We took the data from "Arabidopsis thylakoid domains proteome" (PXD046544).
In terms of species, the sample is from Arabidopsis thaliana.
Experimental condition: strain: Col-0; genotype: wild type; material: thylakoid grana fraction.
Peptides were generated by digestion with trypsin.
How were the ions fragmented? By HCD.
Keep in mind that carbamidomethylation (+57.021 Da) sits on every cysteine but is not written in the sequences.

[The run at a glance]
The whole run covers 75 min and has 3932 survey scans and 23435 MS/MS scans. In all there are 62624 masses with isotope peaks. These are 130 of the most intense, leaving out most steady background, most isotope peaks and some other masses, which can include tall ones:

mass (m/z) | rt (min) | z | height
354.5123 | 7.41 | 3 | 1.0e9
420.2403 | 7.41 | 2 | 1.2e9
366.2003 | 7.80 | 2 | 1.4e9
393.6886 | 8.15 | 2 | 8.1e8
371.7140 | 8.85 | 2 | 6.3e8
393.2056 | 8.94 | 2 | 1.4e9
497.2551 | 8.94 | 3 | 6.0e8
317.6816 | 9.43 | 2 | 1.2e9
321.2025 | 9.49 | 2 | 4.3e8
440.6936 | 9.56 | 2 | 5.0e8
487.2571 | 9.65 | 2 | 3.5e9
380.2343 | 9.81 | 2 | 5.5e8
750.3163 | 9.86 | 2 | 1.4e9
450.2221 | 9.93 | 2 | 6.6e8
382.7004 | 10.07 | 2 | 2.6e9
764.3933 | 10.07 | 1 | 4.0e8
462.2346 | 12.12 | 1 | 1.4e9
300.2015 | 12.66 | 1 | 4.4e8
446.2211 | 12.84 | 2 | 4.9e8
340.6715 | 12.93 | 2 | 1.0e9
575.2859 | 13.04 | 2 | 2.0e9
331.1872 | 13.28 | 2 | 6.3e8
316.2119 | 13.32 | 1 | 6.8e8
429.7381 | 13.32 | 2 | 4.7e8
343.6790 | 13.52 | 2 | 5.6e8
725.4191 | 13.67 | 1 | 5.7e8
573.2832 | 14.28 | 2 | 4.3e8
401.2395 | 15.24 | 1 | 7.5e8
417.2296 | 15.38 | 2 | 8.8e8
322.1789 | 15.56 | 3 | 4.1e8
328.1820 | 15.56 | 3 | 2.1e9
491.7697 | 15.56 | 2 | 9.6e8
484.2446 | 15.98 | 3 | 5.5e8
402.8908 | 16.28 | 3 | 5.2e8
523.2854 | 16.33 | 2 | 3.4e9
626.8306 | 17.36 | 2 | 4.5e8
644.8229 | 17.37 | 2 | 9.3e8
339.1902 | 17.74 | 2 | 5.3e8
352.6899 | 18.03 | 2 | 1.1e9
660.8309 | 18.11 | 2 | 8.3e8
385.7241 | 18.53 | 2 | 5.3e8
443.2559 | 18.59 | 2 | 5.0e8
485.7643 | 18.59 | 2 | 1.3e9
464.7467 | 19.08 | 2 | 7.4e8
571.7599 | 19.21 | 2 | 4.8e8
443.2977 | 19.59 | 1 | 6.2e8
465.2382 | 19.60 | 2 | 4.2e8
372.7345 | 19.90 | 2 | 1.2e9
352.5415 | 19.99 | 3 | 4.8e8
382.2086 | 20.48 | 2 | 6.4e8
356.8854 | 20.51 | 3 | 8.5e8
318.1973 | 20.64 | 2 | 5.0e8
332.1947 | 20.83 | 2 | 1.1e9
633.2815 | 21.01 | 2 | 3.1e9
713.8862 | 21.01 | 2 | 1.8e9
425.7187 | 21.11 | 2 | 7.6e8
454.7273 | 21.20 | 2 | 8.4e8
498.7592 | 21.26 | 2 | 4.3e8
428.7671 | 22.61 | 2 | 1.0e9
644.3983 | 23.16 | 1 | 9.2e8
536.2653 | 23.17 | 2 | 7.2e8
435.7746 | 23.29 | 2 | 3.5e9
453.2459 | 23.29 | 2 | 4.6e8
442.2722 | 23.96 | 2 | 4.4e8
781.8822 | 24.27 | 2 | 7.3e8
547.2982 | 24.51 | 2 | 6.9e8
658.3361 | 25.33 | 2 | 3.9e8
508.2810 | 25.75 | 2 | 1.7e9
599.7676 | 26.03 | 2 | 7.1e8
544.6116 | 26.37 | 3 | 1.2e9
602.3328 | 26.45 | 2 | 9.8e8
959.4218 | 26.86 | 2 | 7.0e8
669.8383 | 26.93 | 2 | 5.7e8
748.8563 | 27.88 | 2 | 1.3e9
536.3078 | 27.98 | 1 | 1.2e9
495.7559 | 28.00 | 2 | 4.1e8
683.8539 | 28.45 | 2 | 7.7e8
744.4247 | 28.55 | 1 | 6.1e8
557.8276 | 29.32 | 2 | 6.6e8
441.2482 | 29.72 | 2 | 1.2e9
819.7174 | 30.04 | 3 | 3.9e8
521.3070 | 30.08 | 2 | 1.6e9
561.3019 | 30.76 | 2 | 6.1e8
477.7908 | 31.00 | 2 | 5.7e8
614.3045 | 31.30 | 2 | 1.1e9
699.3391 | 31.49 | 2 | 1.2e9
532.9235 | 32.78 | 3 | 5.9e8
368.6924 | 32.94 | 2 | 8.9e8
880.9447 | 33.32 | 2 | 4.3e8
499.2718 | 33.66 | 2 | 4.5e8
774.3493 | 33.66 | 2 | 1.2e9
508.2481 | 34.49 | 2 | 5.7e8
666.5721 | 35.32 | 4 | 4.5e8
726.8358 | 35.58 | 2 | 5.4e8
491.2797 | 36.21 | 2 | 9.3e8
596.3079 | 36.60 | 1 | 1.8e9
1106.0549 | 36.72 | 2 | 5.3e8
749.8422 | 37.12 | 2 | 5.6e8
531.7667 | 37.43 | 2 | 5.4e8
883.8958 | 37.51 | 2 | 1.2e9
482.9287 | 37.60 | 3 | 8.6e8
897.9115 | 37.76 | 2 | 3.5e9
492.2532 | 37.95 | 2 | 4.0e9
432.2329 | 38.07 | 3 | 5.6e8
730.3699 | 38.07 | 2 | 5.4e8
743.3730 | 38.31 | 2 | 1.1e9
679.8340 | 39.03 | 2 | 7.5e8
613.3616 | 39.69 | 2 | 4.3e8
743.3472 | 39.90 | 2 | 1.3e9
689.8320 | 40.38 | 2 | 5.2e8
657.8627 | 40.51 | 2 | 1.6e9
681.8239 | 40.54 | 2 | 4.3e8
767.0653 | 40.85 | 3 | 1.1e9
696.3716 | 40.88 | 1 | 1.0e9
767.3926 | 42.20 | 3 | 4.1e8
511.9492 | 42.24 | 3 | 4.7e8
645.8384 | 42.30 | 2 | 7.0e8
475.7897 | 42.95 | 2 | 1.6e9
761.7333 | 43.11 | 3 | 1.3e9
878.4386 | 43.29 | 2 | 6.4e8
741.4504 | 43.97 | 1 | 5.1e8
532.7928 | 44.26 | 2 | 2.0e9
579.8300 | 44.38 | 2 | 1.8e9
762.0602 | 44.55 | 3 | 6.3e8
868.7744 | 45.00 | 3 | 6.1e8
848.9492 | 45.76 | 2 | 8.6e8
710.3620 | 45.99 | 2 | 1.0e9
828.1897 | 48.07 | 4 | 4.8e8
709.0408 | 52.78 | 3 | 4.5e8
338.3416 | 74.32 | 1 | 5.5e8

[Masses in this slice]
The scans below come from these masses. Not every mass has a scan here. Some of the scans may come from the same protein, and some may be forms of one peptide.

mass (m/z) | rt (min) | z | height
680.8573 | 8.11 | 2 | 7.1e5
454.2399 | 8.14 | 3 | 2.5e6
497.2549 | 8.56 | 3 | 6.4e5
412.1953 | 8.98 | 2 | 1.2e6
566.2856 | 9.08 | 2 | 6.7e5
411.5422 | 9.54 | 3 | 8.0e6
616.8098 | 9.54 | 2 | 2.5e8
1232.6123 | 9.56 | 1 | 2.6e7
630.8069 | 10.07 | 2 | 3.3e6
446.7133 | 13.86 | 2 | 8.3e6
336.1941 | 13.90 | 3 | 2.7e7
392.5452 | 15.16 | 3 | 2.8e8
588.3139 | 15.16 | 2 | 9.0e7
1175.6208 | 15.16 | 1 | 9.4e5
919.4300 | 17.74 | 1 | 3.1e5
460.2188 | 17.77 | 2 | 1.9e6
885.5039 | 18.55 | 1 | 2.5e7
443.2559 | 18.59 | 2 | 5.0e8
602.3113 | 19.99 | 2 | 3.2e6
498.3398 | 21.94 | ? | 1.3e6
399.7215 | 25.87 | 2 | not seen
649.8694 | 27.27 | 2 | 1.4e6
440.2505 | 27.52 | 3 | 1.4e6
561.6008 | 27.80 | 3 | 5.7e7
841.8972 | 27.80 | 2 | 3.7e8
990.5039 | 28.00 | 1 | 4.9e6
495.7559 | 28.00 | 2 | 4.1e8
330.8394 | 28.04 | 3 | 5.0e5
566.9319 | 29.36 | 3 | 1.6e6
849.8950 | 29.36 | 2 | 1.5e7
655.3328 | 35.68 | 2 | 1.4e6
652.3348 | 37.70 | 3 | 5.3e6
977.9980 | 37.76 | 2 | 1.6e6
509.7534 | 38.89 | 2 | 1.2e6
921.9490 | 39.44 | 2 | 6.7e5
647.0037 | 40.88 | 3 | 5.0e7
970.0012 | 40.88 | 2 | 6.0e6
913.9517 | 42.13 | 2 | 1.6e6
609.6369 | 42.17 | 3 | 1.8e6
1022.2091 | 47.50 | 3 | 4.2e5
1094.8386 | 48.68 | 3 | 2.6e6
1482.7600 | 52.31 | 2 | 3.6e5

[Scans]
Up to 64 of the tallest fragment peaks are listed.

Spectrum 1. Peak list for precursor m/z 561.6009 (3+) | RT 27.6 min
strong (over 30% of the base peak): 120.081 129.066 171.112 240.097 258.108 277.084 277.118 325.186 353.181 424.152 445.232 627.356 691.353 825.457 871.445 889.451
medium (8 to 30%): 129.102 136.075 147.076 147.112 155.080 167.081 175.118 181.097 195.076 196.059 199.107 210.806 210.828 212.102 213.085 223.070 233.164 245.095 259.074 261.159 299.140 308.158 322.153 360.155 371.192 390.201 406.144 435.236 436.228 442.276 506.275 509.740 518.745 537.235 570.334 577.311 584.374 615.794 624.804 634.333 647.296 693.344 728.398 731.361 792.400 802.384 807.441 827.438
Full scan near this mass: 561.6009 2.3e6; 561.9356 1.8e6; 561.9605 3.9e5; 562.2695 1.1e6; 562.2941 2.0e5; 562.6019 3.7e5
Possible sequences:
* EQIFEM[+15.9949]PTGGAAIM[+15.9949]R | secure
From: Photosystem I reaction center subunit II-1, chloroplastic (psaD1, Q9S7H1) (or a close relative)
Peak annotations: 175.118 = y1 | 322.153 = y2 | 435.236 = y3 | 506.275 = y4 | 577.311 = y5 | 634.333 = y6 | 691.353 = y7 | 792.400 = y8 | 889.451 = y9 | 445.232 = y9++ | 518.745 = y10++ | 258.108 = b2 | 371.192 = b3 | 647.296 = b5 | 442.276 = y4-CH4SO | 570.334 = y6-CH4SO | 627.356 = y7-CH4SO | 728.398 = y8-CH4SO | 825.457 = y9-CH4SO | 871.445 = y9-H2O | 436.228 = y9-H2O++ | 509.740 = y10-H2O++ | 240.097 = b2-H2O | 353.181 = b3-H2O | 129.066 = internal GA | 171.112 = internal PT-CO | 181.097 = internal PT-H2O | 199.107 = internal PT | 233.164 = internal IF-CO | 245.095 = internal M[+15.9949]P | 259.074 = internal EM[+15.9949]-H2O | 261.159 = internal IF | 277.084 = internal EM[+15.9949] | 277.118 = internal FE | 390.201 = internal IFE | 406.144 = internal FEM[+15.9949]-H2O | 424.152 = internal FEM[+15.9949] | 537.235 = internal IFEM[+15.9949] | 120.081 = imm. F

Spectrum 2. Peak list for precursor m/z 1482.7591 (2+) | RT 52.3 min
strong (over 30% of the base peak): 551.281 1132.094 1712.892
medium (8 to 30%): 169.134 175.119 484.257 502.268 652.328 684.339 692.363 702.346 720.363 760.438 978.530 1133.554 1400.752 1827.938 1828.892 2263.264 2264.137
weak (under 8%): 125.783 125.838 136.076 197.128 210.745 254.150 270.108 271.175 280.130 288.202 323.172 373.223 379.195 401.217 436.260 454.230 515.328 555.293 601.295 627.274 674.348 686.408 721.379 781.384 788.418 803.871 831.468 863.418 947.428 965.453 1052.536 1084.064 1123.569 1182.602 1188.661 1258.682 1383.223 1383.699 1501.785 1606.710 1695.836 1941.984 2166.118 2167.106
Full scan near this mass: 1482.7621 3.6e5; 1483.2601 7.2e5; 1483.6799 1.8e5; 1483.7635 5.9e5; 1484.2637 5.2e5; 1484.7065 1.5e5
Possible sequences:
* EAPVGFTPPQLDPNTPS[+27.9949]PIFAGSTGGLLR | probable
From: Photosystem I reaction center subunit II-1, chloroplastic (psaD1, Q9S7H1) (or a close relative)
Peak annotations: 175.119 = y1 | 288.202 = y2 | 515.328 = y5 | 760.438 = y8 | 831.468 = y9 | 978.530 = y10 | 1188.661 = y12 | 1400.752 = y14 | 1501.785 = y15 | 1712.892 = y17 | 1827.938 = y18 | 2166.118 = y21 | 1132.094 = y22++ | 1182.602 = y23++ | 454.230 = b5 | 601.295 = b6 | 702.346 = b7 | 271.175 = y2-NH3 | 1383.699 = y14-NH3 | 692.363 = y14-NH3++ | 1695.836 = y17-NH3 | 1123.569 = y22-NH3++ | 280.130 = b3-H2O | 379.195 = b4-H2O | 684.339 = b7-H2O | 781.384 = b8-H2O | 674.348 = a7 | 169.134 = internal PV-CO | 197.128 = internal PV | 254.150 = internal PVG | 323.172 = internal PPQ | 401.217 = internal PVGF | 502.268 = internal PVGFT | 551.281 = internal PPQLD | 2167.106 = y21 iso1

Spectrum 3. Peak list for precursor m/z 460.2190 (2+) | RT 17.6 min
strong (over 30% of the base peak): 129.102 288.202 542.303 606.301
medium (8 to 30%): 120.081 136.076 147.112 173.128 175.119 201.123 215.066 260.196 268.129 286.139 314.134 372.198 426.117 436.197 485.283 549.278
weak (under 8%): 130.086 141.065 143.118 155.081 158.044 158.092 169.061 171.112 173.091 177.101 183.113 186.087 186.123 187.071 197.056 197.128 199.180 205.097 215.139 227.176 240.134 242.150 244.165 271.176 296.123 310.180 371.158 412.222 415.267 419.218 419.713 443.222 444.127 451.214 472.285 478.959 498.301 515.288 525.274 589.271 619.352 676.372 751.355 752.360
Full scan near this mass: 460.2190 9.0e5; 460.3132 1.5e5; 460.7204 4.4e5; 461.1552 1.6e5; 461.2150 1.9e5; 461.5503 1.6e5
Possible sequences:
* [+27.9949]-EGVGLNM[+15.9949]R | probable
From: Photosystem I reaction center subunit II-1, chloroplastic (psaD1, Q9S7H1) (or a close relative)
Peak annotations: 175.119 = y1 | 436.197 = y3 | 549.278 = y4 | 606.301 = y5 | 158.044 = b1 | 215.066 = b2 | 314.134 = b3 | 371.158 = b4 | 158.092 = y1-NH3 | 372.198 = y3-CH4SO | 485.283 = y4-CH4SO | 542.303 = y5-CH4SO | 589.271 = y5-NH3 | 197.056 = b2-H2O | 296.123 = b3-H2O | 187.071 = a2 | 286.139 = a3 | 451.214 = p-H2O++

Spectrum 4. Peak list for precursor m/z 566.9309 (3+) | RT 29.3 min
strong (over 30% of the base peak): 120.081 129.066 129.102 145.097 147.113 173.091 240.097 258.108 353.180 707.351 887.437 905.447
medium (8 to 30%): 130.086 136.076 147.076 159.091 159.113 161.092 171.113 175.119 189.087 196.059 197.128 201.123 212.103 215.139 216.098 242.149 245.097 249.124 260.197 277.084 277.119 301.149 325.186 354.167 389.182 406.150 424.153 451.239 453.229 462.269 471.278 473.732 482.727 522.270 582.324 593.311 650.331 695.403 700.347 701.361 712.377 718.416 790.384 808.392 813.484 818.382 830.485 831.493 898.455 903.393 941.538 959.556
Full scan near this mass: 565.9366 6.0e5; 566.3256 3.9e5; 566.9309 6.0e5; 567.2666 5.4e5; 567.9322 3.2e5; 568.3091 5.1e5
Relative to scan 1, the neutral mass is about 15.99 Da heavier. The peaks in common include scan 1's b2 and y1. Shifted by that mass: scan 1's y4 to 522.270, y5 to 593.311, y6 to 650.331, y7 to 707.351, y8 to 808.392.
Possible sequences:
* EQIFEM[+15.9949]PTGGAAIM[+31.9898]R | probable
From: Photosystem I reaction center subunit II-1, chloroplastic (psaD1, Q9S7H1) (or a close relative)
Peak annotations: 175.119 = y1 | 451.239 = y3 | 522.270 = y4 | 593.311 = y5 | 650.331 = y6 | 707.351 = y7 | 808.392 = y8 | 905.447 = y9 | 453.229 = y9++ | 258.108 = b2 | 790.384 = y8-H2O | 887.437 = y9-H2O | 240.097 = b2-H2O | 353.180 = b3-H2O | 354.167 = b3-NH3 | 216.098 = internal TGG | 424.153 = internal FEM[+15.9949] | 120.081 = imm. F

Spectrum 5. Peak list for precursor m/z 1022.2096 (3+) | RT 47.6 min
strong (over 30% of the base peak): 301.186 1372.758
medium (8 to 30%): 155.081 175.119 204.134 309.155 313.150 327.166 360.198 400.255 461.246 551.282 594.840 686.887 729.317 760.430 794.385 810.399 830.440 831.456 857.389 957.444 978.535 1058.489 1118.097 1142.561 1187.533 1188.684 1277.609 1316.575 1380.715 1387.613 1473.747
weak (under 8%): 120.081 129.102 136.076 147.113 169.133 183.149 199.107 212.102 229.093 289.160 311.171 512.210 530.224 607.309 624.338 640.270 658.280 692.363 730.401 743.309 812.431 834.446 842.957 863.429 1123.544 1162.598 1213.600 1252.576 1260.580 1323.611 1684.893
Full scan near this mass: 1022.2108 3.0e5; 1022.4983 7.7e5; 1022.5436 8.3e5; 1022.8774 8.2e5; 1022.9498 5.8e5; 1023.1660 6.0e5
Relative to scan 2, the neutral mass is about 100.10 Da heavier. Recurring here: scan 2's y1, y8 and y10.
Possible sequences:
* KEAPVGFTPPQLDPNTPSPIFAGSTGGLLR | probable
From: Photosystem I reaction center subunit II-1, chloroplastic (psaD1, Q9S7H1) (or a close relative)
Peak annotations: 175.119 = y1 | 760.430 = y8 | 978.535 = y10 | 594.840 = y12++ | 1372.758 = y14 | 686.887 = y14++ | 1684.893 = y17 | 842.957 = y17++ | 1118.097 = y22++ | 830.440 = b8 | 1380.715 = b13 | 834.446 = y17-NH3++ | 311.171 = b3-H2O | 812.431 = b8-H2O | 624.338 = b12-H2O++ | 301.186 = a3 | 199.107 = internal TP | 212.102 = internal PN | 313.150 = internal PNT | 551.282 = internal PPQLD | 120.081 = imm. F

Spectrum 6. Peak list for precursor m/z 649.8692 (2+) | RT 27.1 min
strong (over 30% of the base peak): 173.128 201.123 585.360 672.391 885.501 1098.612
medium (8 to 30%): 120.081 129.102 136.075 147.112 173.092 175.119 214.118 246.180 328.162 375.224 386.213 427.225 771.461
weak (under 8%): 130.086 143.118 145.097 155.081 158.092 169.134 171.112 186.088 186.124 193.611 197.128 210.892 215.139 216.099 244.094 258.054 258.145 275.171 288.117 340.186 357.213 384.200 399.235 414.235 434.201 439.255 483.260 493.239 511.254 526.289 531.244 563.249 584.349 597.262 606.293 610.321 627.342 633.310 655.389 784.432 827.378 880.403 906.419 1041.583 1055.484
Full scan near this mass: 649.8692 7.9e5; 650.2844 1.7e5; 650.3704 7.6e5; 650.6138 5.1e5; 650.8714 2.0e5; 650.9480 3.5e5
Possible sequences:
* SIGK[+27.9949]NVSPIEVK | probable
From: Photosystem I reaction center subunit II-1, chloroplastic (psaD1, Q9S7H1) (or a close relative)
Peak annotations: 147.112 = y1 | 246.180 = y2 | 375.224 = y3 | 585.360 = y5 | 672.391 = y6 | 771.461 = y7 | 885.501 = y8 | 1041.583 = y9 | 1098.612 = y10 | 201.123 = b2 | 258.145 = b3 | 414.235 = b4 | 627.342 = b6 | 129.102 = y1-H2O | 130.086 = y1-NH3 | 357.213 = y3-H2O | 511.254 = b5-NH3 | 610.321 = b6-NH3 | 173.128 = a2 | 143.118 = internal IG-CO | 171.112 = internal IG | 186.124 = internal GK[+27.9949]-CO | 214.118 = internal GK[+27.9949] | 328.162 = internal GK[+27.9949]N | 340.186 = internal PIE | 439.255 = internal PIEV

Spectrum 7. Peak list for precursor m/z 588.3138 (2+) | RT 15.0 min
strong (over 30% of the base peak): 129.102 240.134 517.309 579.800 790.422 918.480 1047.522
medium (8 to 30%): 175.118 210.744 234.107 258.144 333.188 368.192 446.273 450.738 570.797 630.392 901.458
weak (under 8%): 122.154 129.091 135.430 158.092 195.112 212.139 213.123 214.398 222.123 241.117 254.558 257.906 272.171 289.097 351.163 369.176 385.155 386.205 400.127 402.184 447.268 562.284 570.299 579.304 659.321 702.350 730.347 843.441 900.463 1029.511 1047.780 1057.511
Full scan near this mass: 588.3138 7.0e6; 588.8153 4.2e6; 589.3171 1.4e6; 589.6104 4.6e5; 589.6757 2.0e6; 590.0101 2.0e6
Possible sequences:
* KEQCLALGTR | secure
From: Photosystem I reaction center subunit II-1, chloroplastic (psaD1, Q9S7H1) (or a close relative)
Peak annotations: 175.118 = y1 | 333.188 = y3 | 446.273 = y4 | 517.309 = y5 | 630.392 = y6 | 790.422 = y7 | 918.480 = y8 | 1047.522 = y9 | 258.144 = b2 | 386.205 = b3 | 659.321 = b5 | 730.347 = b6 | 843.441 = b7 | 900.463 = b8 | 450.738 = b8++ | 158.092 = y1-NH3 | 901.458 = y8-NH3 | 1029.511 = y9-H2O | 240.134 = b2-H2O | 241.117 = b2-NH3 | 368.192 = b3-H2O | 369.176 = b3-NH3 | 579.304 = p-H2O++ | 579.800 = p-NH3++ | 289.097 = internal QC

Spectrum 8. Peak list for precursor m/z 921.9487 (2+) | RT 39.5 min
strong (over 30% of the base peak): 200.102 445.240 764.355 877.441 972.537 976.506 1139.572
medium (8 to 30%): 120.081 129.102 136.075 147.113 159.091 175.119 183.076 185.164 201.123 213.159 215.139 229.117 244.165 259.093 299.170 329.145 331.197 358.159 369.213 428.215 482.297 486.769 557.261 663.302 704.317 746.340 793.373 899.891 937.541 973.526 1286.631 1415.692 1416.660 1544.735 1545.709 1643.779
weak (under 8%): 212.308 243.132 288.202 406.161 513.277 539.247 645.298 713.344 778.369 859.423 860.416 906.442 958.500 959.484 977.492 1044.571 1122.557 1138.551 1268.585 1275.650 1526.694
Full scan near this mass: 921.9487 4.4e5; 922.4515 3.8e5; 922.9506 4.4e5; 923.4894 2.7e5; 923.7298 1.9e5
Possible sequences:
* AQVEEFYVITW[+31.9898]NSPK | probable
From: Photosystem I reaction center subunit II-1, chloroplastic (psaD1, Q9S7H1) (or a close relative)
Peak annotations: 147.113 = y1 | 244.165 = y2 | 331.197 = y3 | 445.240 = y4 | 663.302 = y5 | 764.355 = y6 | 877.441 = y7 | 976.506 = y8 | 1139.572 = y9 | 1286.631 = y10 | 1415.692 = y11 | 1544.735 = y12 | 1643.779 = y13 | 200.102 = b2 | 299.170 = b3 | 428.215 = b4 | 557.261 = b5 | 704.317 = b6 | 129.102 = y1-H2O | 645.298 = y5-H2O | 746.340 = y6-H2O | 859.423 = y7-H2O | 860.416 = y7-NH3 | 958.500 = y8-H2O | 959.484 = y8-NH3 | 1122.557 = y9-NH3 | 1526.694 = y12-H2O | 183.076 = b2-NH3 | 539.247 = b5-H2O | 185.164 = internal VI-CO | 201.123 = internal VE-CO | 213.159 = internal VI | 215.139 = internal IT | 229.117 = internal VE | 259.093 = internal EE | 358.159 = internal VEE | 406.161 = internal EEF | 120.081 = imm. F | 136.075 = imm. Y | 159.091 = imm. W

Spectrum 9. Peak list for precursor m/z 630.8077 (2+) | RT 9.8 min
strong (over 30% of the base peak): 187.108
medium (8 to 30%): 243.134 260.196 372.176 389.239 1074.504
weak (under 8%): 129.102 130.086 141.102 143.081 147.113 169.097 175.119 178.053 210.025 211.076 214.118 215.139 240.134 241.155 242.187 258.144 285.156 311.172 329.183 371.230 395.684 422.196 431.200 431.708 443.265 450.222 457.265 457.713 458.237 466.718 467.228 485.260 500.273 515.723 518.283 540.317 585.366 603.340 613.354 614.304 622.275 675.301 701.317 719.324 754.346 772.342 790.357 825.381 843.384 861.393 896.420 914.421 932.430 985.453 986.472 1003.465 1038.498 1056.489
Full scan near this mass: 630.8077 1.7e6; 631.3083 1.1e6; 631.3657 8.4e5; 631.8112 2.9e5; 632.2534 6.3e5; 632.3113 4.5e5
Possible sequences:
* AEKTDSSAAAAAAP | secure
From: Photosystem I reaction center subunit II-1, chloroplastic (psaD1, Q9S7H1)
Peak annotations: 187.108 = y2 | 258.144 = y3 | 329.183 = b3 | 719.324 = b7 | 790.357 = b8 | 395.684 = b8++ | 861.393 = b9 | 431.200 = b9++ | 932.430 = b10 | 466.718 = b10++ | 1003.465 = b11 | 1074.504 = b12 | 169.097 = y2-H2O | 240.134 = y3-H2O | 311.172 = b3-H2O | 772.342 = b8-H2O | 843.384 = b9-H2O | 422.196 = b9-H2O++ | 914.421 = b10-H2O | 457.713 = b10-H2O++ | 985.453 = b11-H2O | 1056.489 = b12-H2O | 143.081 = internal AA | 214.118 = internal AAA | 285.156 = internal AAAA

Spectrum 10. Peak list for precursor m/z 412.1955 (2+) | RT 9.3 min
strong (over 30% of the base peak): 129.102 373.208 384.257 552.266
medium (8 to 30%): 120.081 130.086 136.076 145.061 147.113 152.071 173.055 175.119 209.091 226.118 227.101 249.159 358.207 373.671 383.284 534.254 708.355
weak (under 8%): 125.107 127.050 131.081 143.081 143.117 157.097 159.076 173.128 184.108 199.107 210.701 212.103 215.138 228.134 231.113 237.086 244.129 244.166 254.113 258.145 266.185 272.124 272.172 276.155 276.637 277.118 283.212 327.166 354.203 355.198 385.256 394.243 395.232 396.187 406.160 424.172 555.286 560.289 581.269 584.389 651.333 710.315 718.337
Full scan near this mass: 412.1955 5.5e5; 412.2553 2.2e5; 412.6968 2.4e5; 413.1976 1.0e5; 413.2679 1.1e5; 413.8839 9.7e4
Possible sequences: no peptide assigned

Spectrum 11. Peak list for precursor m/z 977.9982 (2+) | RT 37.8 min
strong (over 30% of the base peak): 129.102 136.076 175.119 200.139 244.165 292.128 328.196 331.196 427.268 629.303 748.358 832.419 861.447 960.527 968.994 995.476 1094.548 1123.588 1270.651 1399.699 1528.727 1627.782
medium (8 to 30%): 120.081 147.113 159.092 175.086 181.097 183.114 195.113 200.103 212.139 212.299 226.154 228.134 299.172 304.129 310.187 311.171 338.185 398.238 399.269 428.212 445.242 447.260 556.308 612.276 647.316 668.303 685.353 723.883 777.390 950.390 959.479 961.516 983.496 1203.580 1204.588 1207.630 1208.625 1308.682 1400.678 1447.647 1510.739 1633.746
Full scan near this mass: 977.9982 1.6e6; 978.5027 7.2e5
Against scan 8, this peptide measures about 112.10 Da heavier. Recurring here: scan 8's y1, y2, y3 and y4.
Possible sequences:
* KAQVEEFYVITW[+15.9949]NSPK | probable
From: Photosystem I reaction center subunit II-1, chloroplastic (psaD1, Q9S7H1) (or a close relative)
Peak annotations: 147.113 = y1 | 244.165 = y2 | 331.196 = y3 | 445.242 = y4 | 647.316 = y5 | 748.358 = y6 | 861.447 = y7 | 960.527 = y8 | 1123.588 = y9 | 1270.651 = y10 | 1399.699 = y11 | 1528.727 = y12 | 1627.782 = y13 | 200.139 = b2 | 328.196 = b3 | 427.268 = b4 | 556.308 = b5 | 685.353 = b6 | 832.419 = b7 | 995.476 = b8 | 1094.548 = b9 | 1207.630 = b10 | 1308.682 = b11 | 1510.739 = b12 | 129.102 = y1-H2O | 226.154 = y2-H2O | 428.212 = y4-NH3 | 629.303 = y5-H2O | 183.114 = b2-NH3 | 310.187 = b3-H2O | 311.171 = b3-NH3 | 399.269 = a4 | 968.994 = p-H2O++ | 200.103 = internal AQ | 228.134 = internal QV | 299.172 = internal AQV | 304.129 = internal TW[+15.9949] | 120.081 = imm. F | 136.076 = imm. Y | 159.092 = imm. W | 1208.625 = b10 iso1

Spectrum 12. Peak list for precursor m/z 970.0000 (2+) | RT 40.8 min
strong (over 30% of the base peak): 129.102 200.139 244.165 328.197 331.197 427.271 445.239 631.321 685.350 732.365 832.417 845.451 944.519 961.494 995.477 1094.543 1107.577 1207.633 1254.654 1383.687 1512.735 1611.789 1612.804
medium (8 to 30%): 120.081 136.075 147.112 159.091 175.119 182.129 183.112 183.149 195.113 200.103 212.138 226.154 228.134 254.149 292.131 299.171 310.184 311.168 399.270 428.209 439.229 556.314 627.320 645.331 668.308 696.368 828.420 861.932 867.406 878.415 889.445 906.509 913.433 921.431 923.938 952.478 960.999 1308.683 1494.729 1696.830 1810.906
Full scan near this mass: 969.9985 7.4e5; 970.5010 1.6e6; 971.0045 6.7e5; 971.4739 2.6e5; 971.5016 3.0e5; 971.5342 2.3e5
Compared with scan 11, the neutral mass is about 16.00 Da lighter. Recurring here: scan 11's b8, b9, b10, b11, y1, y2, y3 and y4. Moved by the same mass: that scan's y5 to 631.321, y6 to 732.365, y7 to 845.451, y8 to 944.519, y9 to 1107.577.
Possible sequences:
* KAQVEEFYVITWNSPK | secure
From: Photosystem I reaction center subunit II-1, chloroplastic (psaD1, Q9S7H1) (or a close relative)
Peak annotations: 147.112 = y1 | 244.165 = y2 | 331.197 = y3 | 445.239 = y4 | 631.321 = y5 | 732.365 = y6 | 845.451 = y7 | 944.519 = y8 | 1107.577 = y9 | 1254.654 = y10 | 1383.687 = y11 | 1512.735 = y12 | 1611.789 = y13 | 1810.906 = y15 | 200.139 = b2 | 328.197 = b3 | 427.271 = b4 | 556.314 = b5 | 685.350 = b6 | 832.417 = b7 | 995.477 = b8 | 1094.543 = b9 | 1207.633 = b10 | 1308.683 = b11 | 129.102 = y1-H2O | 226.154 = y2-H2O | 428.209 = y4-NH3 | 828.420 = y7-NH3 | 1494.729 = y12-H2O | 182.129 = b2-H2O | 183.112 = b2-NH3 | 310.184 = b3-H2O | 311.168 = b3-NH3 | 399.270 = a4 | 960.999 = p-H2O++ | 961.494 = p-NH3++ | 200.103 = internal AQ | 228.134 = internal QV | 299.171 = internal AQV | 120.081 = imm. F | 136.075 = imm. Y | 159.091 = imm. W | 1612.804 = y13 iso1

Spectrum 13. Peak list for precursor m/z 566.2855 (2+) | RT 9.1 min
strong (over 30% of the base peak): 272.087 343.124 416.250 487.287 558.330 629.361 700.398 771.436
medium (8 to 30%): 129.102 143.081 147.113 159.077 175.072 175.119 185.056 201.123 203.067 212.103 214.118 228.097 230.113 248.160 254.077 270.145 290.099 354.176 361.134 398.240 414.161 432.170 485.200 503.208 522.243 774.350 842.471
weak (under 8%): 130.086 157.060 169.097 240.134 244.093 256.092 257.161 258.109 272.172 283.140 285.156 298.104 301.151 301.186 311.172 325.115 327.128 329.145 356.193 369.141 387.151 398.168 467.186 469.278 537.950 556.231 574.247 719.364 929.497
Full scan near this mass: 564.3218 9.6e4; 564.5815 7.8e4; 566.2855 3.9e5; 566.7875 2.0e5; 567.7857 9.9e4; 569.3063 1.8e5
Possible sequences:
* DSSAAAAAAPATK | secure
From: Photosystem I reaction center subunit II-1, chloroplastic (psaD1, Q9S7H1)
Peak annotations: 147.113 = y1 | 248.160 = y2 | 416.250 = y4 | 487.287 = y5 | 629.361 = y7 | 700.398 = y8 | 771.436 = y9 | 842.471 = y10 | 929.497 = y11 | 203.067 = b2 | 290.099 = b3 | 361.134 = b4 | 432.170 = b5 | 503.208 = b6 | 574.247 = b7 | 129.102 = y1-H2O | 130.086 = y1-NH3 | 301.186 = y3-H2O | 398.240 = y4-H2O | 469.278 = y5-H2O | 185.056 = b2-H2O | 272.087 = b3-H2O | 343.124 = b4-H2O | 414.161 = b5-H2O | 485.200 = b6-H2O | 556.231 = b7-H2O | 175.072 = a2 | 143.081 = internal AA | 159.077 = internal SA | 169.097 = internal AP | 212.103 = internal SAA-H2O | 214.118 = internal AAA | 230.113 = internal SAA | 240.134 = internal AAP | 270.145 = internal PAT | 285.156 = internal AAAA | 301.151 = internal SAAA | 311.172 = internal AAAP

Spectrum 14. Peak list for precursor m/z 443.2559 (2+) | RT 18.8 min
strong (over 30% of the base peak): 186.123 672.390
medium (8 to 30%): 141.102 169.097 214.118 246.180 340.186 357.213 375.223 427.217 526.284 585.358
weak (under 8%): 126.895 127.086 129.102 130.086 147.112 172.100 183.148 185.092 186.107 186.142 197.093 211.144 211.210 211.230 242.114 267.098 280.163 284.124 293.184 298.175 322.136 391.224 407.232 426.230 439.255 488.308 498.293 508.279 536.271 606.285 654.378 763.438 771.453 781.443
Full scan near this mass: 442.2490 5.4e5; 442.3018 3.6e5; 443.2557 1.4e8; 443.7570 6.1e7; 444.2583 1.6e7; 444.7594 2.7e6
Compared with scan 6, the neutral mass is about 413.23 Da lighter. The peaks in common include that scan's y1, y2, y3, y5, y6 and y7. Moved by the same mass: scan 6's b6 to 214.118 (b2 here).
Possible sequences:
* NVSPIEVK | secure
From: Photosystem I reaction center subunit II-1, chloroplastic (psaD1, Q9S7H1) (or a close relative)
Peak annotations: 147.112 = y1 | 246.180 = y2 | 375.223 = y3 | 488.308 = y4 | 585.358 = y5 | 293.184 = y5++ | 672.390 = y6 | 771.453 = y7 | 214.118 = b2 | 129.102 = y1-H2O | 130.086 = y1-NH3 | 357.213 = y3-H2O | 654.378 = y6-H2O | 197.093 = b2-NH3 | 284.124 = b3-NH3 | 186.123 = a2 | 183.148 = internal PI-CO | 185.092 = internal SP | 211.144 = internal PI | 280.163 = internal SPI-H2O | 298.175 = internal SPI | 340.186 = internal PIE | 427.217 = internal SPIE | 439.255 = internal PIEV

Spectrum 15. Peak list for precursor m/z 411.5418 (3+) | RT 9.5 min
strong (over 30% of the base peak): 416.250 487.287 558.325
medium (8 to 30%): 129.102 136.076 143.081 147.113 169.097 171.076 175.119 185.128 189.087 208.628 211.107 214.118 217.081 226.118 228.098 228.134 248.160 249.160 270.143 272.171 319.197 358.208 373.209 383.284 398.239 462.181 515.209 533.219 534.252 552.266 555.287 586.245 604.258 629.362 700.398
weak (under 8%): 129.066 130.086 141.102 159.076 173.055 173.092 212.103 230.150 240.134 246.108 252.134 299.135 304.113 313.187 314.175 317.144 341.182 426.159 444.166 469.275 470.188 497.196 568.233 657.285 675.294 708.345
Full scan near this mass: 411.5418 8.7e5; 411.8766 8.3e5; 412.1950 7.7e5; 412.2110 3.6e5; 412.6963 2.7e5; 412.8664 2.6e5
Compared with scan 13, this peptide measures about 101.05 Da heavier. Shared peaks include scan 13's y1, y2, y4, y5, y7 and y8. Moved by the same mass: scan 13's b2 to 304.113 (b3 here), b4 to 462.181 (b5 here), b5 to 533.219 (b6 here), b6 to 604.258 (b7 here), b7 to 675.294 (b8 here).
Possible sequences:
* TDSSAAAAAAPATK | secure
From: Photosystem I reaction center subunit II-1, chloroplastic (psaD1, Q9S7H1)
Peak annotations: 147.113 = y1 | 248.160 = y2 | 319.197 = y3 | 416.250 = y4 | 208.628 = y4++ | 487.287 = y5 | 558.325 = y6 | 629.362 = y7 | 700.398 = y8 | 217.081 = b2 | 304.113 = b3 | 462.181 = b5 | 533.219 = b6 | 604.258 = b7 | 675.294 = b8 | 129.102 = y1-H2O | 130.086 = y1-NH3 | 230.150 = y2-H2O | 398.239 = y4-H2O | 469.275 = y5-H2O | 515.209 = b6-H2O | 586.245 = b7-H2O | 657.285 = b8-H2O | 189.087 = a2 | 141.102 = internal AP-CO | 143.081 = internal AA | 159.076 = internal SA | 169.097 = internal AP | 173.092 = internal AT | 214.118 = internal AAA | 228.098 = internal SSA-H2O | 240.134 = internal AAP | 246.108 = internal SSA | 252.134 = internal PAT-H2O | 270.143 = internal PAT | 317.144 = internal SSAA | 341.182 = internal APAT

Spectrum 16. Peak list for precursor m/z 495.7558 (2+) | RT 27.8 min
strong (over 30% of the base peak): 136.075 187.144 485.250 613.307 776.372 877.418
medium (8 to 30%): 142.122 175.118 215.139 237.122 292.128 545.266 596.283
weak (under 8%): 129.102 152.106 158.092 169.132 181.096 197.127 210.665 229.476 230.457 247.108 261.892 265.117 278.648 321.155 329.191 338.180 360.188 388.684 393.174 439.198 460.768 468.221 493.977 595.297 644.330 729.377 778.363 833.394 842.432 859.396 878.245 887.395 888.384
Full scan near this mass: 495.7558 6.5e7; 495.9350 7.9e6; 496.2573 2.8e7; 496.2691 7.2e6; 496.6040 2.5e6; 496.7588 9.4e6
Possible sequences:
* ITYQFYR | secure
From: Photosystem I reaction center subunit II-1, chloroplastic (psaD1, Q9S7H1) (or a close relative)
Peak annotations: 175.118 = y1 | 338.180 = y2 | 485.250 = y3 | 613.307 = y4 | 776.372 = y5 | 877.418 = y6 | 215.139 = b2 | 158.092 = y1-NH3 | 321.155 = y2-NH3 | 468.221 = y3-NH3 | 595.297 = y4-H2O | 596.283 = y4-NH3 | 197.127 = b2-H2O | 360.188 = b3-H2O | 187.144 = a2 | 237.122 = internal TY-CO | 247.108 = internal TY-H2O | 265.117 = internal TY | 292.128 = internal YQ | 393.174 = internal TYQ | 439.198 = internal YQF | 136.075 = imm. Y

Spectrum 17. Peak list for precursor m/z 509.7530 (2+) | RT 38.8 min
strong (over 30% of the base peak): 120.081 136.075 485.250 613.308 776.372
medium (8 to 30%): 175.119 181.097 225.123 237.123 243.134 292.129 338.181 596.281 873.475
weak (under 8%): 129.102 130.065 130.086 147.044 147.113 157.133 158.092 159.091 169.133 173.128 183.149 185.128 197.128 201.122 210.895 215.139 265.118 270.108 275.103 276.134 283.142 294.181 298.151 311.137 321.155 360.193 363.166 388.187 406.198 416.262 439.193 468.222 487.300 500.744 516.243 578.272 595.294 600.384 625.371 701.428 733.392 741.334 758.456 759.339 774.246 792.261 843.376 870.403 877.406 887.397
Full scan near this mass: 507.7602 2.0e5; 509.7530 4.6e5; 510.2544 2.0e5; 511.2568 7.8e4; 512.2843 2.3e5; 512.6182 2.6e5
Compared with scan 16, the neutral mass is about 27.99 Da heavier. The peaks in common include that scan's y1, y2, y3, y4 and y5. Moved by the same mass: that scan's b2 to 243.134.
Possible sequences:
* [+27.9949]-ITYQFYR | probable
From: Photosystem I reaction center subunit II-1, chloroplastic (psaD1, Q9S7H1) (or a close relative)
Peak annotations: 175.119 = y1 | 338.181 = y2 | 485.250 = y3 | 613.308 = y4 | 776.372 = y5 | 243.134 = b2 | 406.198 = b3 | 158.092 = y1-NH3 | 321.155 = y2-NH3 | 468.222 = y3-NH3 | 595.294 = y4-H2O | 596.281 = y4-NH3 | 759.339 = y5-NH3 | 225.123 = b2-H2O | 388.187 = b3-H2O | 516.243 = b4-H2O | 215.139 = a2 | 500.744 = p-H2O++ | 237.123 = internal TY-CO | 265.118 = internal TY | 276.134 = internal QF | 283.142 = internal FY-CO | 292.129 = internal YQ | 311.137 = internal FY | 439.193 = internal YQF | 120.081 = imm. F | 136.075 = imm. Y

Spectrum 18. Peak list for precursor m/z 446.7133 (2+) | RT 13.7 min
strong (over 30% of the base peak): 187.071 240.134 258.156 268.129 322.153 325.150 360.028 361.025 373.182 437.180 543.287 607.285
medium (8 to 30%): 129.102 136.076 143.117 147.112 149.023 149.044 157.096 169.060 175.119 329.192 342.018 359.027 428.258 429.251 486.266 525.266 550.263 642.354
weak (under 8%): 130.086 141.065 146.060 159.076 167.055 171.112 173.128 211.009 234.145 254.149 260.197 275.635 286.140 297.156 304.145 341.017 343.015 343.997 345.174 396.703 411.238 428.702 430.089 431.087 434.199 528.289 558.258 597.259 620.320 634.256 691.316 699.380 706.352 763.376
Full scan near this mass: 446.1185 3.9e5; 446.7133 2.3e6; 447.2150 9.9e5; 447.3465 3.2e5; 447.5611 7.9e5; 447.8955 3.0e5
Possible sequences:
* EGVGLN[+0.9840]M[+15.9949]R | secure
From: Photosystem I reaction center subunit II-1, chloroplastic (psaD1, Q9S7H1) (or a close relative)
Peak annotations: 175.119 = y1 | 322.153 = y2 | 437.180 = y3 | 550.263 = y4 | 275.635 = y4++ | 607.285 = y5 | 304.145 = y5++ | 706.352 = y6 | 763.376 = y7 | 187.071 = b2 | 286.140 = b3 | 258.156 = y2-CH4SO | 373.182 = y3-CH4SO | 486.266 = y4-CH4SO | 543.287 = y5-CH4SO | 642.354 = y6-CH4SO | 699.380 = y7-CH4SO | 169.060 = b2-H2O | 268.129 = b3-H2O | 325.150 = b4-H2O | 159.076 = a2 | 129.102 = internal GV-CO | 143.117 = internal GL-CO | 157.096 = internal GV | 171.112 = internal GL

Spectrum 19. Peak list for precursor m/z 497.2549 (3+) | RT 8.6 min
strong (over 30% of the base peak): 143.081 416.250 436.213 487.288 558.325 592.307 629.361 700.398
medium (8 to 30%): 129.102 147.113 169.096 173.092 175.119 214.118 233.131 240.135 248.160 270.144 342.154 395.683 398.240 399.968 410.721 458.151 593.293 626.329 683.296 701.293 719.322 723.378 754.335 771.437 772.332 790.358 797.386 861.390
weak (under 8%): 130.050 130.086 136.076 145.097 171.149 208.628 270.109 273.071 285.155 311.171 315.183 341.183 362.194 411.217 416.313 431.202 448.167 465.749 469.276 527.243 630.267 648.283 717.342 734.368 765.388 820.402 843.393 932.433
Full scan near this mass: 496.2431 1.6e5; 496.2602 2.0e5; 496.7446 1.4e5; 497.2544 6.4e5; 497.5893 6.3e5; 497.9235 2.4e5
Relative to scan 15, this peptide measures about 257.14 Da heavier. Shared peaks include scan 15's y1, y2, y4, y4++, y5, y6, y7 and y8. Moved by the same mass: scan 15's b5 to 719.322 (b7 here), b6 to 790.358 (b8 here), b7 to 861.390 (b9 here), b8 to 932.433 (b10 here).
Possible sequences:
* EKTDSSAAAAAAPATK | secure
From: Photosystem I reaction center subunit II-1, chloroplastic (psaD1, Q9S7H1)
Peak annotations: 147.113 = y1 | 248.160 = y2 | 416.250 = y4 | 208.628 = y4++ | 487.288 = y5 | 558.325 = y6 | 629.361 = y7 | 315.183 = y7++ | 700.398 = y8 | 771.437 = y9 | 648.283 = b6 | 719.322 = b7 | 790.358 = b8 | 395.683 = b8++ | 861.390 = b9 | 431.202 = b9++ | 932.433 = b10 | 129.102 = y1-H2O | 130.086 = y1-NH3 | 398.240 = y4-H2O | 469.276 = y5-H2O | 240.135 = b2-H2O | 341.183 = b3-H2O | 630.267 = b6-H2O | 143.081 = internal AA | 145.097 = internal AT-CO | 169.096 = internal AP | 173.092 = internal AT | 214.118 = internal AAA | 270.144 = internal PAT | 285.155 = internal AAAA | 311.171 = internal AAAP

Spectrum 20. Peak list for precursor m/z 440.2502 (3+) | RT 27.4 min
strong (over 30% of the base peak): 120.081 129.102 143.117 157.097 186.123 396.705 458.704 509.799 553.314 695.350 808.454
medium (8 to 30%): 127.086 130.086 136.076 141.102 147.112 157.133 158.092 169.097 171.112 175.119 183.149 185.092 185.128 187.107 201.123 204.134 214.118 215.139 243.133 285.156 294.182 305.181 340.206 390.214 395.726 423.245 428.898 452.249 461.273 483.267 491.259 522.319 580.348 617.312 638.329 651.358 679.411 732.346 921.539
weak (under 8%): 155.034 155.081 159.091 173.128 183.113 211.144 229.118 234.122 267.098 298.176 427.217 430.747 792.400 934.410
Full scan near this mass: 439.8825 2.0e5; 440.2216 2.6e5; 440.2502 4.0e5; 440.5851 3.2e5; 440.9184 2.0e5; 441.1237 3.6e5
Compared with scan 14, the neutral mass is about 433.23 Da heavier. Shared peaks include scan 14's b2 and y1. Moved by the same mass, divided by the ion's charge: scan 14's y2 to 679.411 (y6 here), y3 to 808.454 (y7 here), y4 to 921.539 (y8 here), y5++ to 509.799 (y9++ here).
Possible sequences:
* NVSPIEVKFTGK | secure
From: Photosystem I reaction center subunit II-1, chloroplastic (psaD1, Q9S7H1) (or a close relative)
Peak annotations: 147.112 = y1 | 204.134 = y2 | 305.181 = y3 | 452.249 = y4 | 580.348 = y5 | 679.411 = y6 | 340.206 = y6++ | 808.454 = y7 | 921.539 = y8 | 461.273 = y8++ | 509.799 = y9++ | 553.314 = y10++ | 214.118 = b2 | 129.102 = y1-H2O | 130.086 = y1-NH3 | 187.107 = y2-NH3 | 395.726 = y7-H2O++ | 186.123 = a2 | 298.176 = internal SPI | 427.217 = internal SPIE | 120.081 = imm. F

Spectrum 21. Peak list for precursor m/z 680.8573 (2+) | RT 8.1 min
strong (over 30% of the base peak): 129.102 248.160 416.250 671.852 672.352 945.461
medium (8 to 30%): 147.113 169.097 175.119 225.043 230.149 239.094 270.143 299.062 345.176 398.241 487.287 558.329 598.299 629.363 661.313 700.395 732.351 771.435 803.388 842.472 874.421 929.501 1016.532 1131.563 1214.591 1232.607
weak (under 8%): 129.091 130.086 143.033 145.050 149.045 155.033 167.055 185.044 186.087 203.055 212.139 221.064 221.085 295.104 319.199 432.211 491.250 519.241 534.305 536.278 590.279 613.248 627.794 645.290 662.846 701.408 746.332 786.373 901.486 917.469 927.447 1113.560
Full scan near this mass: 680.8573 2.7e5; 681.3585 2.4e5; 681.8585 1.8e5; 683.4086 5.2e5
Against scan 15, the neutral mass is about 128.10 Da heavier. Shared peaks include scan 15's y1, y2, y3, y4, y5, y6, y7 and y8. Moved by the same mass: that scan's b2 to 345.176 (b3 here), b3 to 432.211 (b4 here), b5 to 590.279 (b6 here), b6 to 661.313 (b7 here), b7 to 732.351 (b8 here).
Possible sequences:
* KTDSSAAAAAAPATK | secure
From: Photosystem I reaction center subunit II-1, chloroplastic (psaD1, Q9S7H1)
Peak annotations: 147.113 = y1 | 248.160 = y2 | 319.199 = y3 | 416.250 = y4 | 487.287 = y5 | 558.329 = y6 | 629.363 = y7 | 700.395 = y8 | 771.435 = y9 | 842.472 = y10 | 929.501 = y11 | 1016.532 = y12 | 1131.563 = y13 | 1232.607 = y14 | 230.149 = b2 | 345.176 = b3 | 432.211 = b4 | 519.241 = b5 | 590.279 = b6 | 661.313 = b7 | 732.351 = b8 | 803.388 = b9 | 874.421 = b10 | 945.461 = b11 | 1113.560 = b13 | 1214.591 = b14 | 129.102 = y1-H2O | 130.086 = y1-NH3 | 398.241 = y4-H2O | 212.139 = b2-H2O | 927.447 = b11-H2O | 917.469 = a11 | 671.852 = p-H2O++ | 169.097 = internal AP | 270.143 = internal PAT | 672.352 = p-H2O++ iso1

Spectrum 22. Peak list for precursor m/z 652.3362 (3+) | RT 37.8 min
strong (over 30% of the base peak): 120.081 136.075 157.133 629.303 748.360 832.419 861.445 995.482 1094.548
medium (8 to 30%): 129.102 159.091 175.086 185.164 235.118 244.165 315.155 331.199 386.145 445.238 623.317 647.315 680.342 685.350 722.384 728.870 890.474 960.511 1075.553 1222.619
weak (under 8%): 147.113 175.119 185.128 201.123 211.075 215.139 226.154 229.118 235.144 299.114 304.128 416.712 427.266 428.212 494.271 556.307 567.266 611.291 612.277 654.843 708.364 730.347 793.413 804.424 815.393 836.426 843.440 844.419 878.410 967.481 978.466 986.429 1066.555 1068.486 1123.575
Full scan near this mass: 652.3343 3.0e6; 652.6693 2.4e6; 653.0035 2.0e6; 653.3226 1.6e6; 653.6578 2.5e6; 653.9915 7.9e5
The same neutral mass as scan 11, at another charge and at about the same time. Shared peaks include that scan's y2, y3, y4, y5, y6, y7, y8 and y9.
Possible sequences:
* KAQVEEFYVITW[+15.9949]NSPK | probable
From: Photosystem I reaction center subunit II-1, chloroplastic (psaD1, Q9S7H1) (or a close relative)
Peak annotations: 147.113 = y1 | 244.165 = y2 | 331.199 = y3 | 445.238 = y4 | 647.315 = y5 | 748.360 = y6 | 861.445 = y7 | 960.511 = y8 | 1123.575 = y9 | 427.266 = b4 | 556.307 = b5 | 685.350 = b6 | 832.419 = b7 | 416.712 = b7++ | 995.482 = b8 | 1094.548 = b9 | 654.843 = b11++ | 129.102 = y1-H2O | 226.154 = y2-H2O | 428.212 = y4-NH3 | 629.303 = y5-H2O | 315.155 = y5-H2O++ | 730.347 = y6-H2O | 843.440 = y7-H2O | 844.419 = y7-NH3 | 815.393 = b7-NH3 | 804.424 = a7 | 967.481 = a8 | 1066.555 = a9 | 201.123 = internal VE-CO | 215.139 = internal IT | 229.118 = internal VE | 304.128 = internal TW[+15.9949] | 120.081 = imm. F | 136.075 = imm. Y | 159.091 = imm. W

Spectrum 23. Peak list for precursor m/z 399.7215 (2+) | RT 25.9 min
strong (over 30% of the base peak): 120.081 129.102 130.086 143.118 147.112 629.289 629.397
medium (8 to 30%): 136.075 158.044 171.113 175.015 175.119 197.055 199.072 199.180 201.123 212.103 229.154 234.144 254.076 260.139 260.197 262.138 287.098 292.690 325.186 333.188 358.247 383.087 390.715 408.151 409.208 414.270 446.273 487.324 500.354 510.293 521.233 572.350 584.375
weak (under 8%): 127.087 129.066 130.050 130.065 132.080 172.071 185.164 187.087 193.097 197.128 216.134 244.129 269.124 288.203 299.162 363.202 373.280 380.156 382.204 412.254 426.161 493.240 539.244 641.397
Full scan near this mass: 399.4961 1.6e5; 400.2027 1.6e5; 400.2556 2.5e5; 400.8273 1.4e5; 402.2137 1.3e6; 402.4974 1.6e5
Possible sequences:
* [+27.9949]-EGPNLLK | favoured
From: Photosystem I reaction center subunit II-1, chloroplastic (psaD1, Q9S7H1) (or a close relative), if the peptide is right
Peak annotations: 147.112 = y1 | 260.197 = y2 | 373.280 = y3 | 487.324 = y4 | 584.375 = y5 | 292.690 = y5++ | 641.397 = y6 | 158.044 = b1 | 426.161 = b4 | 539.244 = b5 | 129.102 = y1-H2O | 130.086 = y1-NH3 | 197.055 = b2-H2O | 408.151 = b4-H2O | 521.233 = b5-H2O | 130.050 = a1 | 390.715 = p-H2O++ | 269.124 = internal GPN | 325.186 = internal PNL | 382.204 = internal GPNL

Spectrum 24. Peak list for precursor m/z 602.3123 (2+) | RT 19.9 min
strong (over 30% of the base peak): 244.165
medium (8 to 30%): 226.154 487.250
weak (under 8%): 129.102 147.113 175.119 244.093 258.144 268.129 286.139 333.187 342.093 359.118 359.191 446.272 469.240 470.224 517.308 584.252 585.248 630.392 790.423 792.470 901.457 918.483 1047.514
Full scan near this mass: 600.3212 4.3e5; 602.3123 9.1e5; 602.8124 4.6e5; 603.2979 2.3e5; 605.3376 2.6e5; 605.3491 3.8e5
Relative to scan 7, the neutral mass is about 28.00 Da heavier. Recurring here: scan 7's y1, y3, y4, y5, y6, y7, y8 and y9. Moved by the same mass: that scan's b2 to 286.139.
Possible sequences:
* [+27.9949]-KEQCLALGTR | uncertain
* K[+27.9949]EQCLALGTR | outside chance
The peaks do not settle the modification site.
From: Photosystem I reaction center subunit II-1, chloroplastic (psaD1, Q9S7H1) (or a close relative)
Peak annotations, assuming the first: 175.119 = y1 | 333.187 = y3 | 446.272 = y4 | 517.308 = y5 | 630.392 = y6 | 790.423 = y7 | 918.483 = y8 | 1047.514 = y9 | 286.139 = b2 | 901.457 = y8-NH3 | 268.129 = b2-H2O | 129.102 = a1 | 258.144 = a2

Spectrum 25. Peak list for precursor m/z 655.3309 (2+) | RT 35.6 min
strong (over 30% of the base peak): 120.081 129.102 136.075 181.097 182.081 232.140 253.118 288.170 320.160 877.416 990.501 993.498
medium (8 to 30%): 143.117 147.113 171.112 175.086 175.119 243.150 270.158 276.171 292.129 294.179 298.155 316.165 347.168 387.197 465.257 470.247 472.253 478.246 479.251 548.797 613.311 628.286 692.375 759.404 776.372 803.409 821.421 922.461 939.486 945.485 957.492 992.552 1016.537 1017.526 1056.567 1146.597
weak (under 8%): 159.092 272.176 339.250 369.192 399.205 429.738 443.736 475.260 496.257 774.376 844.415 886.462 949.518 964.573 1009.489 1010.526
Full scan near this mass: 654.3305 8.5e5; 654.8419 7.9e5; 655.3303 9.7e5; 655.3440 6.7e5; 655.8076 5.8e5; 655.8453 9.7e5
Relative to scan 17, this peptide measures about 291.16 Da heavier. Recurring here: that scan's y1, y4 and y5.
Possible sequences:
* YK[+27.9949]ITYQFYR | probable
From: Photosystem I reaction center subunit II-1, chloroplastic (psaD1, Q9S7H1) (or a close relative)
Peak annotations: 175.119 = y1 | 613.311 = y4 | 776.372 = y5 | 877.416 = y6 | 990.501 = y7 | 1146.597 = y8 | 320.160 = b2 | 120.081 = imm. F | 136.075 = imm. Y

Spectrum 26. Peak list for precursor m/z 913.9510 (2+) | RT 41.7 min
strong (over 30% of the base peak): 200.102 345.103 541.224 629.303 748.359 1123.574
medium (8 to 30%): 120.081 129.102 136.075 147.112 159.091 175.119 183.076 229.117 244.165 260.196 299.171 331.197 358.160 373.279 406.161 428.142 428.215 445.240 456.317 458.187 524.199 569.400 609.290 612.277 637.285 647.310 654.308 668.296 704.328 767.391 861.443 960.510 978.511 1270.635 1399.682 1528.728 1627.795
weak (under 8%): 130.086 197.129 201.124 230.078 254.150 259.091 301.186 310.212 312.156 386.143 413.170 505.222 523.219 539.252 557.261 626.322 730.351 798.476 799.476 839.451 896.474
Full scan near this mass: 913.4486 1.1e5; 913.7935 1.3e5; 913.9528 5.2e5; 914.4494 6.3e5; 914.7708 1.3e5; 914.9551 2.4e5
Compared with scan 11, this peptide measures about 128.09 Da lighter. The peaks in common include scan 11's y6, y7, y8, y9, y10, y11, y12 and y13. Shifted by that mass: that scan's b3 to 200.102 (b2 here), b4 to 299.171 (b3 here), b5 to 428.215 (b4 here), b7 to 704.328 (b6 here).
Possible sequences:
* AQVEEFYVITW[+15.9949]NSPK | probable
From: Photosystem I reaction center subunit II-1, chloroplastic (psaD1, Q9S7H1) (or a close relative)
Peak annotations: 147.112 = y1 | 244.165 = y2 | 331.197 = y3 | 445.240 = y4 | 647.310 = y5 | 748.359 = y6 | 861.443 = y7 | 960.510 = y8 | 1123.574 = y9 | 1270.635 = y10 | 1399.682 = y11 | 1528.728 = y12 | 1627.795 = y13 | 200.102 = b2 | 299.171 = b3 | 428.215 = b4 | 704.328 = b6 | 129.102 = y1-H2O | 130.086 = y1-NH3 | 629.303 = y5-H2O | 730.351 = y6-H2O | 183.076 = b2-NH3 | 201.124 = internal VE-CO | 229.117 = internal VE | 259.091 = internal EE | 358.160 = internal VEE | 406.161 = internal EEF | 539.252 = internal EFYV | 120.081 = imm. F | 136.075 = imm. Y | 159.091 = imm. W

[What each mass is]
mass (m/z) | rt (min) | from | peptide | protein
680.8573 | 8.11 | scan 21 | KTDSSAAAAAAPATK | psaD1
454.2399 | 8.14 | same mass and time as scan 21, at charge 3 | KTDSSAAAAAAPATK | psaD1
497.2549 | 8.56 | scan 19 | EKTDSSAAAAAAPATK | psaD1
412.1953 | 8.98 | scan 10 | unknown | -
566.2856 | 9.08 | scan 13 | DSSAAAAAAPATK | psaD1
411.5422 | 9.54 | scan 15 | TDSSAAAAAAPATK | psaD1
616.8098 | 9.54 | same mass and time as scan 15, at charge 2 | TDSSAAAAAAPATK | psaD1
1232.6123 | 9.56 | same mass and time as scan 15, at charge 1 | TDSSAAAAAAPATK | psaD1
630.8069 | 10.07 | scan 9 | AEKTDSSAAAAAAP | psaD1
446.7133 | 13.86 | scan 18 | EGVGLN[+0.9840]M[+15.9949]R | psaD1 (or a close relative)
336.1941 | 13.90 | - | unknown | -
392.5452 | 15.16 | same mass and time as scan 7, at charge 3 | KEQCLALGTR | psaD1 (or a close relative)
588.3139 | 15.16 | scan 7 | KEQCLALGTR | psaD1 (or a close relative)
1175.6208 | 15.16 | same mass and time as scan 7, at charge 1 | KEQCLALGTR | psaD1 (or a close relative)
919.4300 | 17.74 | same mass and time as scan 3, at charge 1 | [+27.9949]-EGVGLNM[+15.9949]R | psaD1 (or a close relative)
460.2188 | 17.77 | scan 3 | [+27.9949]-EGVGLNM[+15.9949]R | psaD1 (or a close relative)
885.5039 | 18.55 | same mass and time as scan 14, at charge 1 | NVSPIEVK | psaD1 (or a close relative)
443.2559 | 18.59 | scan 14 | NVSPIEVK | psaD1 (or a close relative)
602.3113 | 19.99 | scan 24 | [+27.9949]-KEQCLALGTR (site uncertain) | psaD1 (or a close relative)
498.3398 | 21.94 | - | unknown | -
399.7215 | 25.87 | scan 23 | [+27.9949]-EGPNLLK (uncertain) | psaD1 (or a close relative), if the peptide is right
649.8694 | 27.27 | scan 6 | SIGK[+27.9949]NVSPIEVK | psaD1 (or a close relative)
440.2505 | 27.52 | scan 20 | NVSPIEVKFTGK | psaD1 (or a close relative)
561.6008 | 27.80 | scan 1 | EQIFEM[+15.9949]PTGGAAIM[+15.9949]R | psaD1 (or a close relative)
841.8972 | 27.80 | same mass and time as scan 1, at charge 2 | EQIFEM[+15.9949]PTGGAAIM[+15.9949]R | psaD1 (or a close relative)
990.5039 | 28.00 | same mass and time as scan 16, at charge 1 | ITYQFYR | psaD1 (or a close relative)
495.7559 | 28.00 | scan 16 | ITYQFYR | psaD1 (or a close relative)
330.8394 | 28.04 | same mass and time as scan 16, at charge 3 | ITYQFYR | psaD1 (or a close relative)
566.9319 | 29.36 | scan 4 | EQIFEM[+15.9949]PTGGAAIM[+31.9898]R | psaD1 (or a close relative)
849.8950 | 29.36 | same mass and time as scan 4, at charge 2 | EQIFEM[+15.9949]PTGGAAIM[+31.9898]R | psaD1 (or a close relative)
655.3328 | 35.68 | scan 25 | YK[+27.9949]ITYQFYR | psaD1 (or a close relative)
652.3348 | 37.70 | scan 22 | KAQVEEFYVITW[+15.9949]NSPK | psaD1 (or a close relative)
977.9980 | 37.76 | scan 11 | KAQVEEFYVITW[+15.9949]NSPK | psaD1 (or a close relative)
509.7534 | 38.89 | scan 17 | [+27.9949]-ITYQFYR | psaD1 (or a close relative)
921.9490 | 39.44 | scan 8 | AQVEEFYVITW[+31.9898]NSPK | psaD1 (or a close relative)
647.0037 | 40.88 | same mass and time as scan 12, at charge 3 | KAQVEEFYVITWNSPK | psaD1 (or a close relative)
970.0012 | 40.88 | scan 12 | KAQVEEFYVITWNSPK | psaD1 (or a close relative)
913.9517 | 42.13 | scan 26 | AQVEEFYVITW[+15.9949]NSPK | psaD1 (or a close relative)
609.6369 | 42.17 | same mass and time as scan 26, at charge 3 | AQVEEFYVITW[+15.9949]NSPK | psaD1 (or a close relative)
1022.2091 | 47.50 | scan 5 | KEAPVGFTPPQLDPNTPSPIFAGSTGGLLR | psaD1 (or a close relative)
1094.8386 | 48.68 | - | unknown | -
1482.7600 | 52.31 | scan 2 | EAPVGFTPPQLDPNTPS[+27.9949]PIFAGSTGGLLR | psaD1 (or a close relative)

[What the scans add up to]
- Scans 1, 2, 3, 4, 5, 6, 7, 8, 9, 11, 12, 13, 14, 15, 16, 17, 18, 19, 20, 21, 22, 24, 25 and 26: 17 peptides of Photosystem I reaction center subunit II-1, chloroplastic (psaD1, Q9S7H1). These scans cover residues 45-121, 132-141, 146-154 and 180-203 of its 208 residues. 12 of the peptides could also come from a close relative. Scan 23 may belong here too.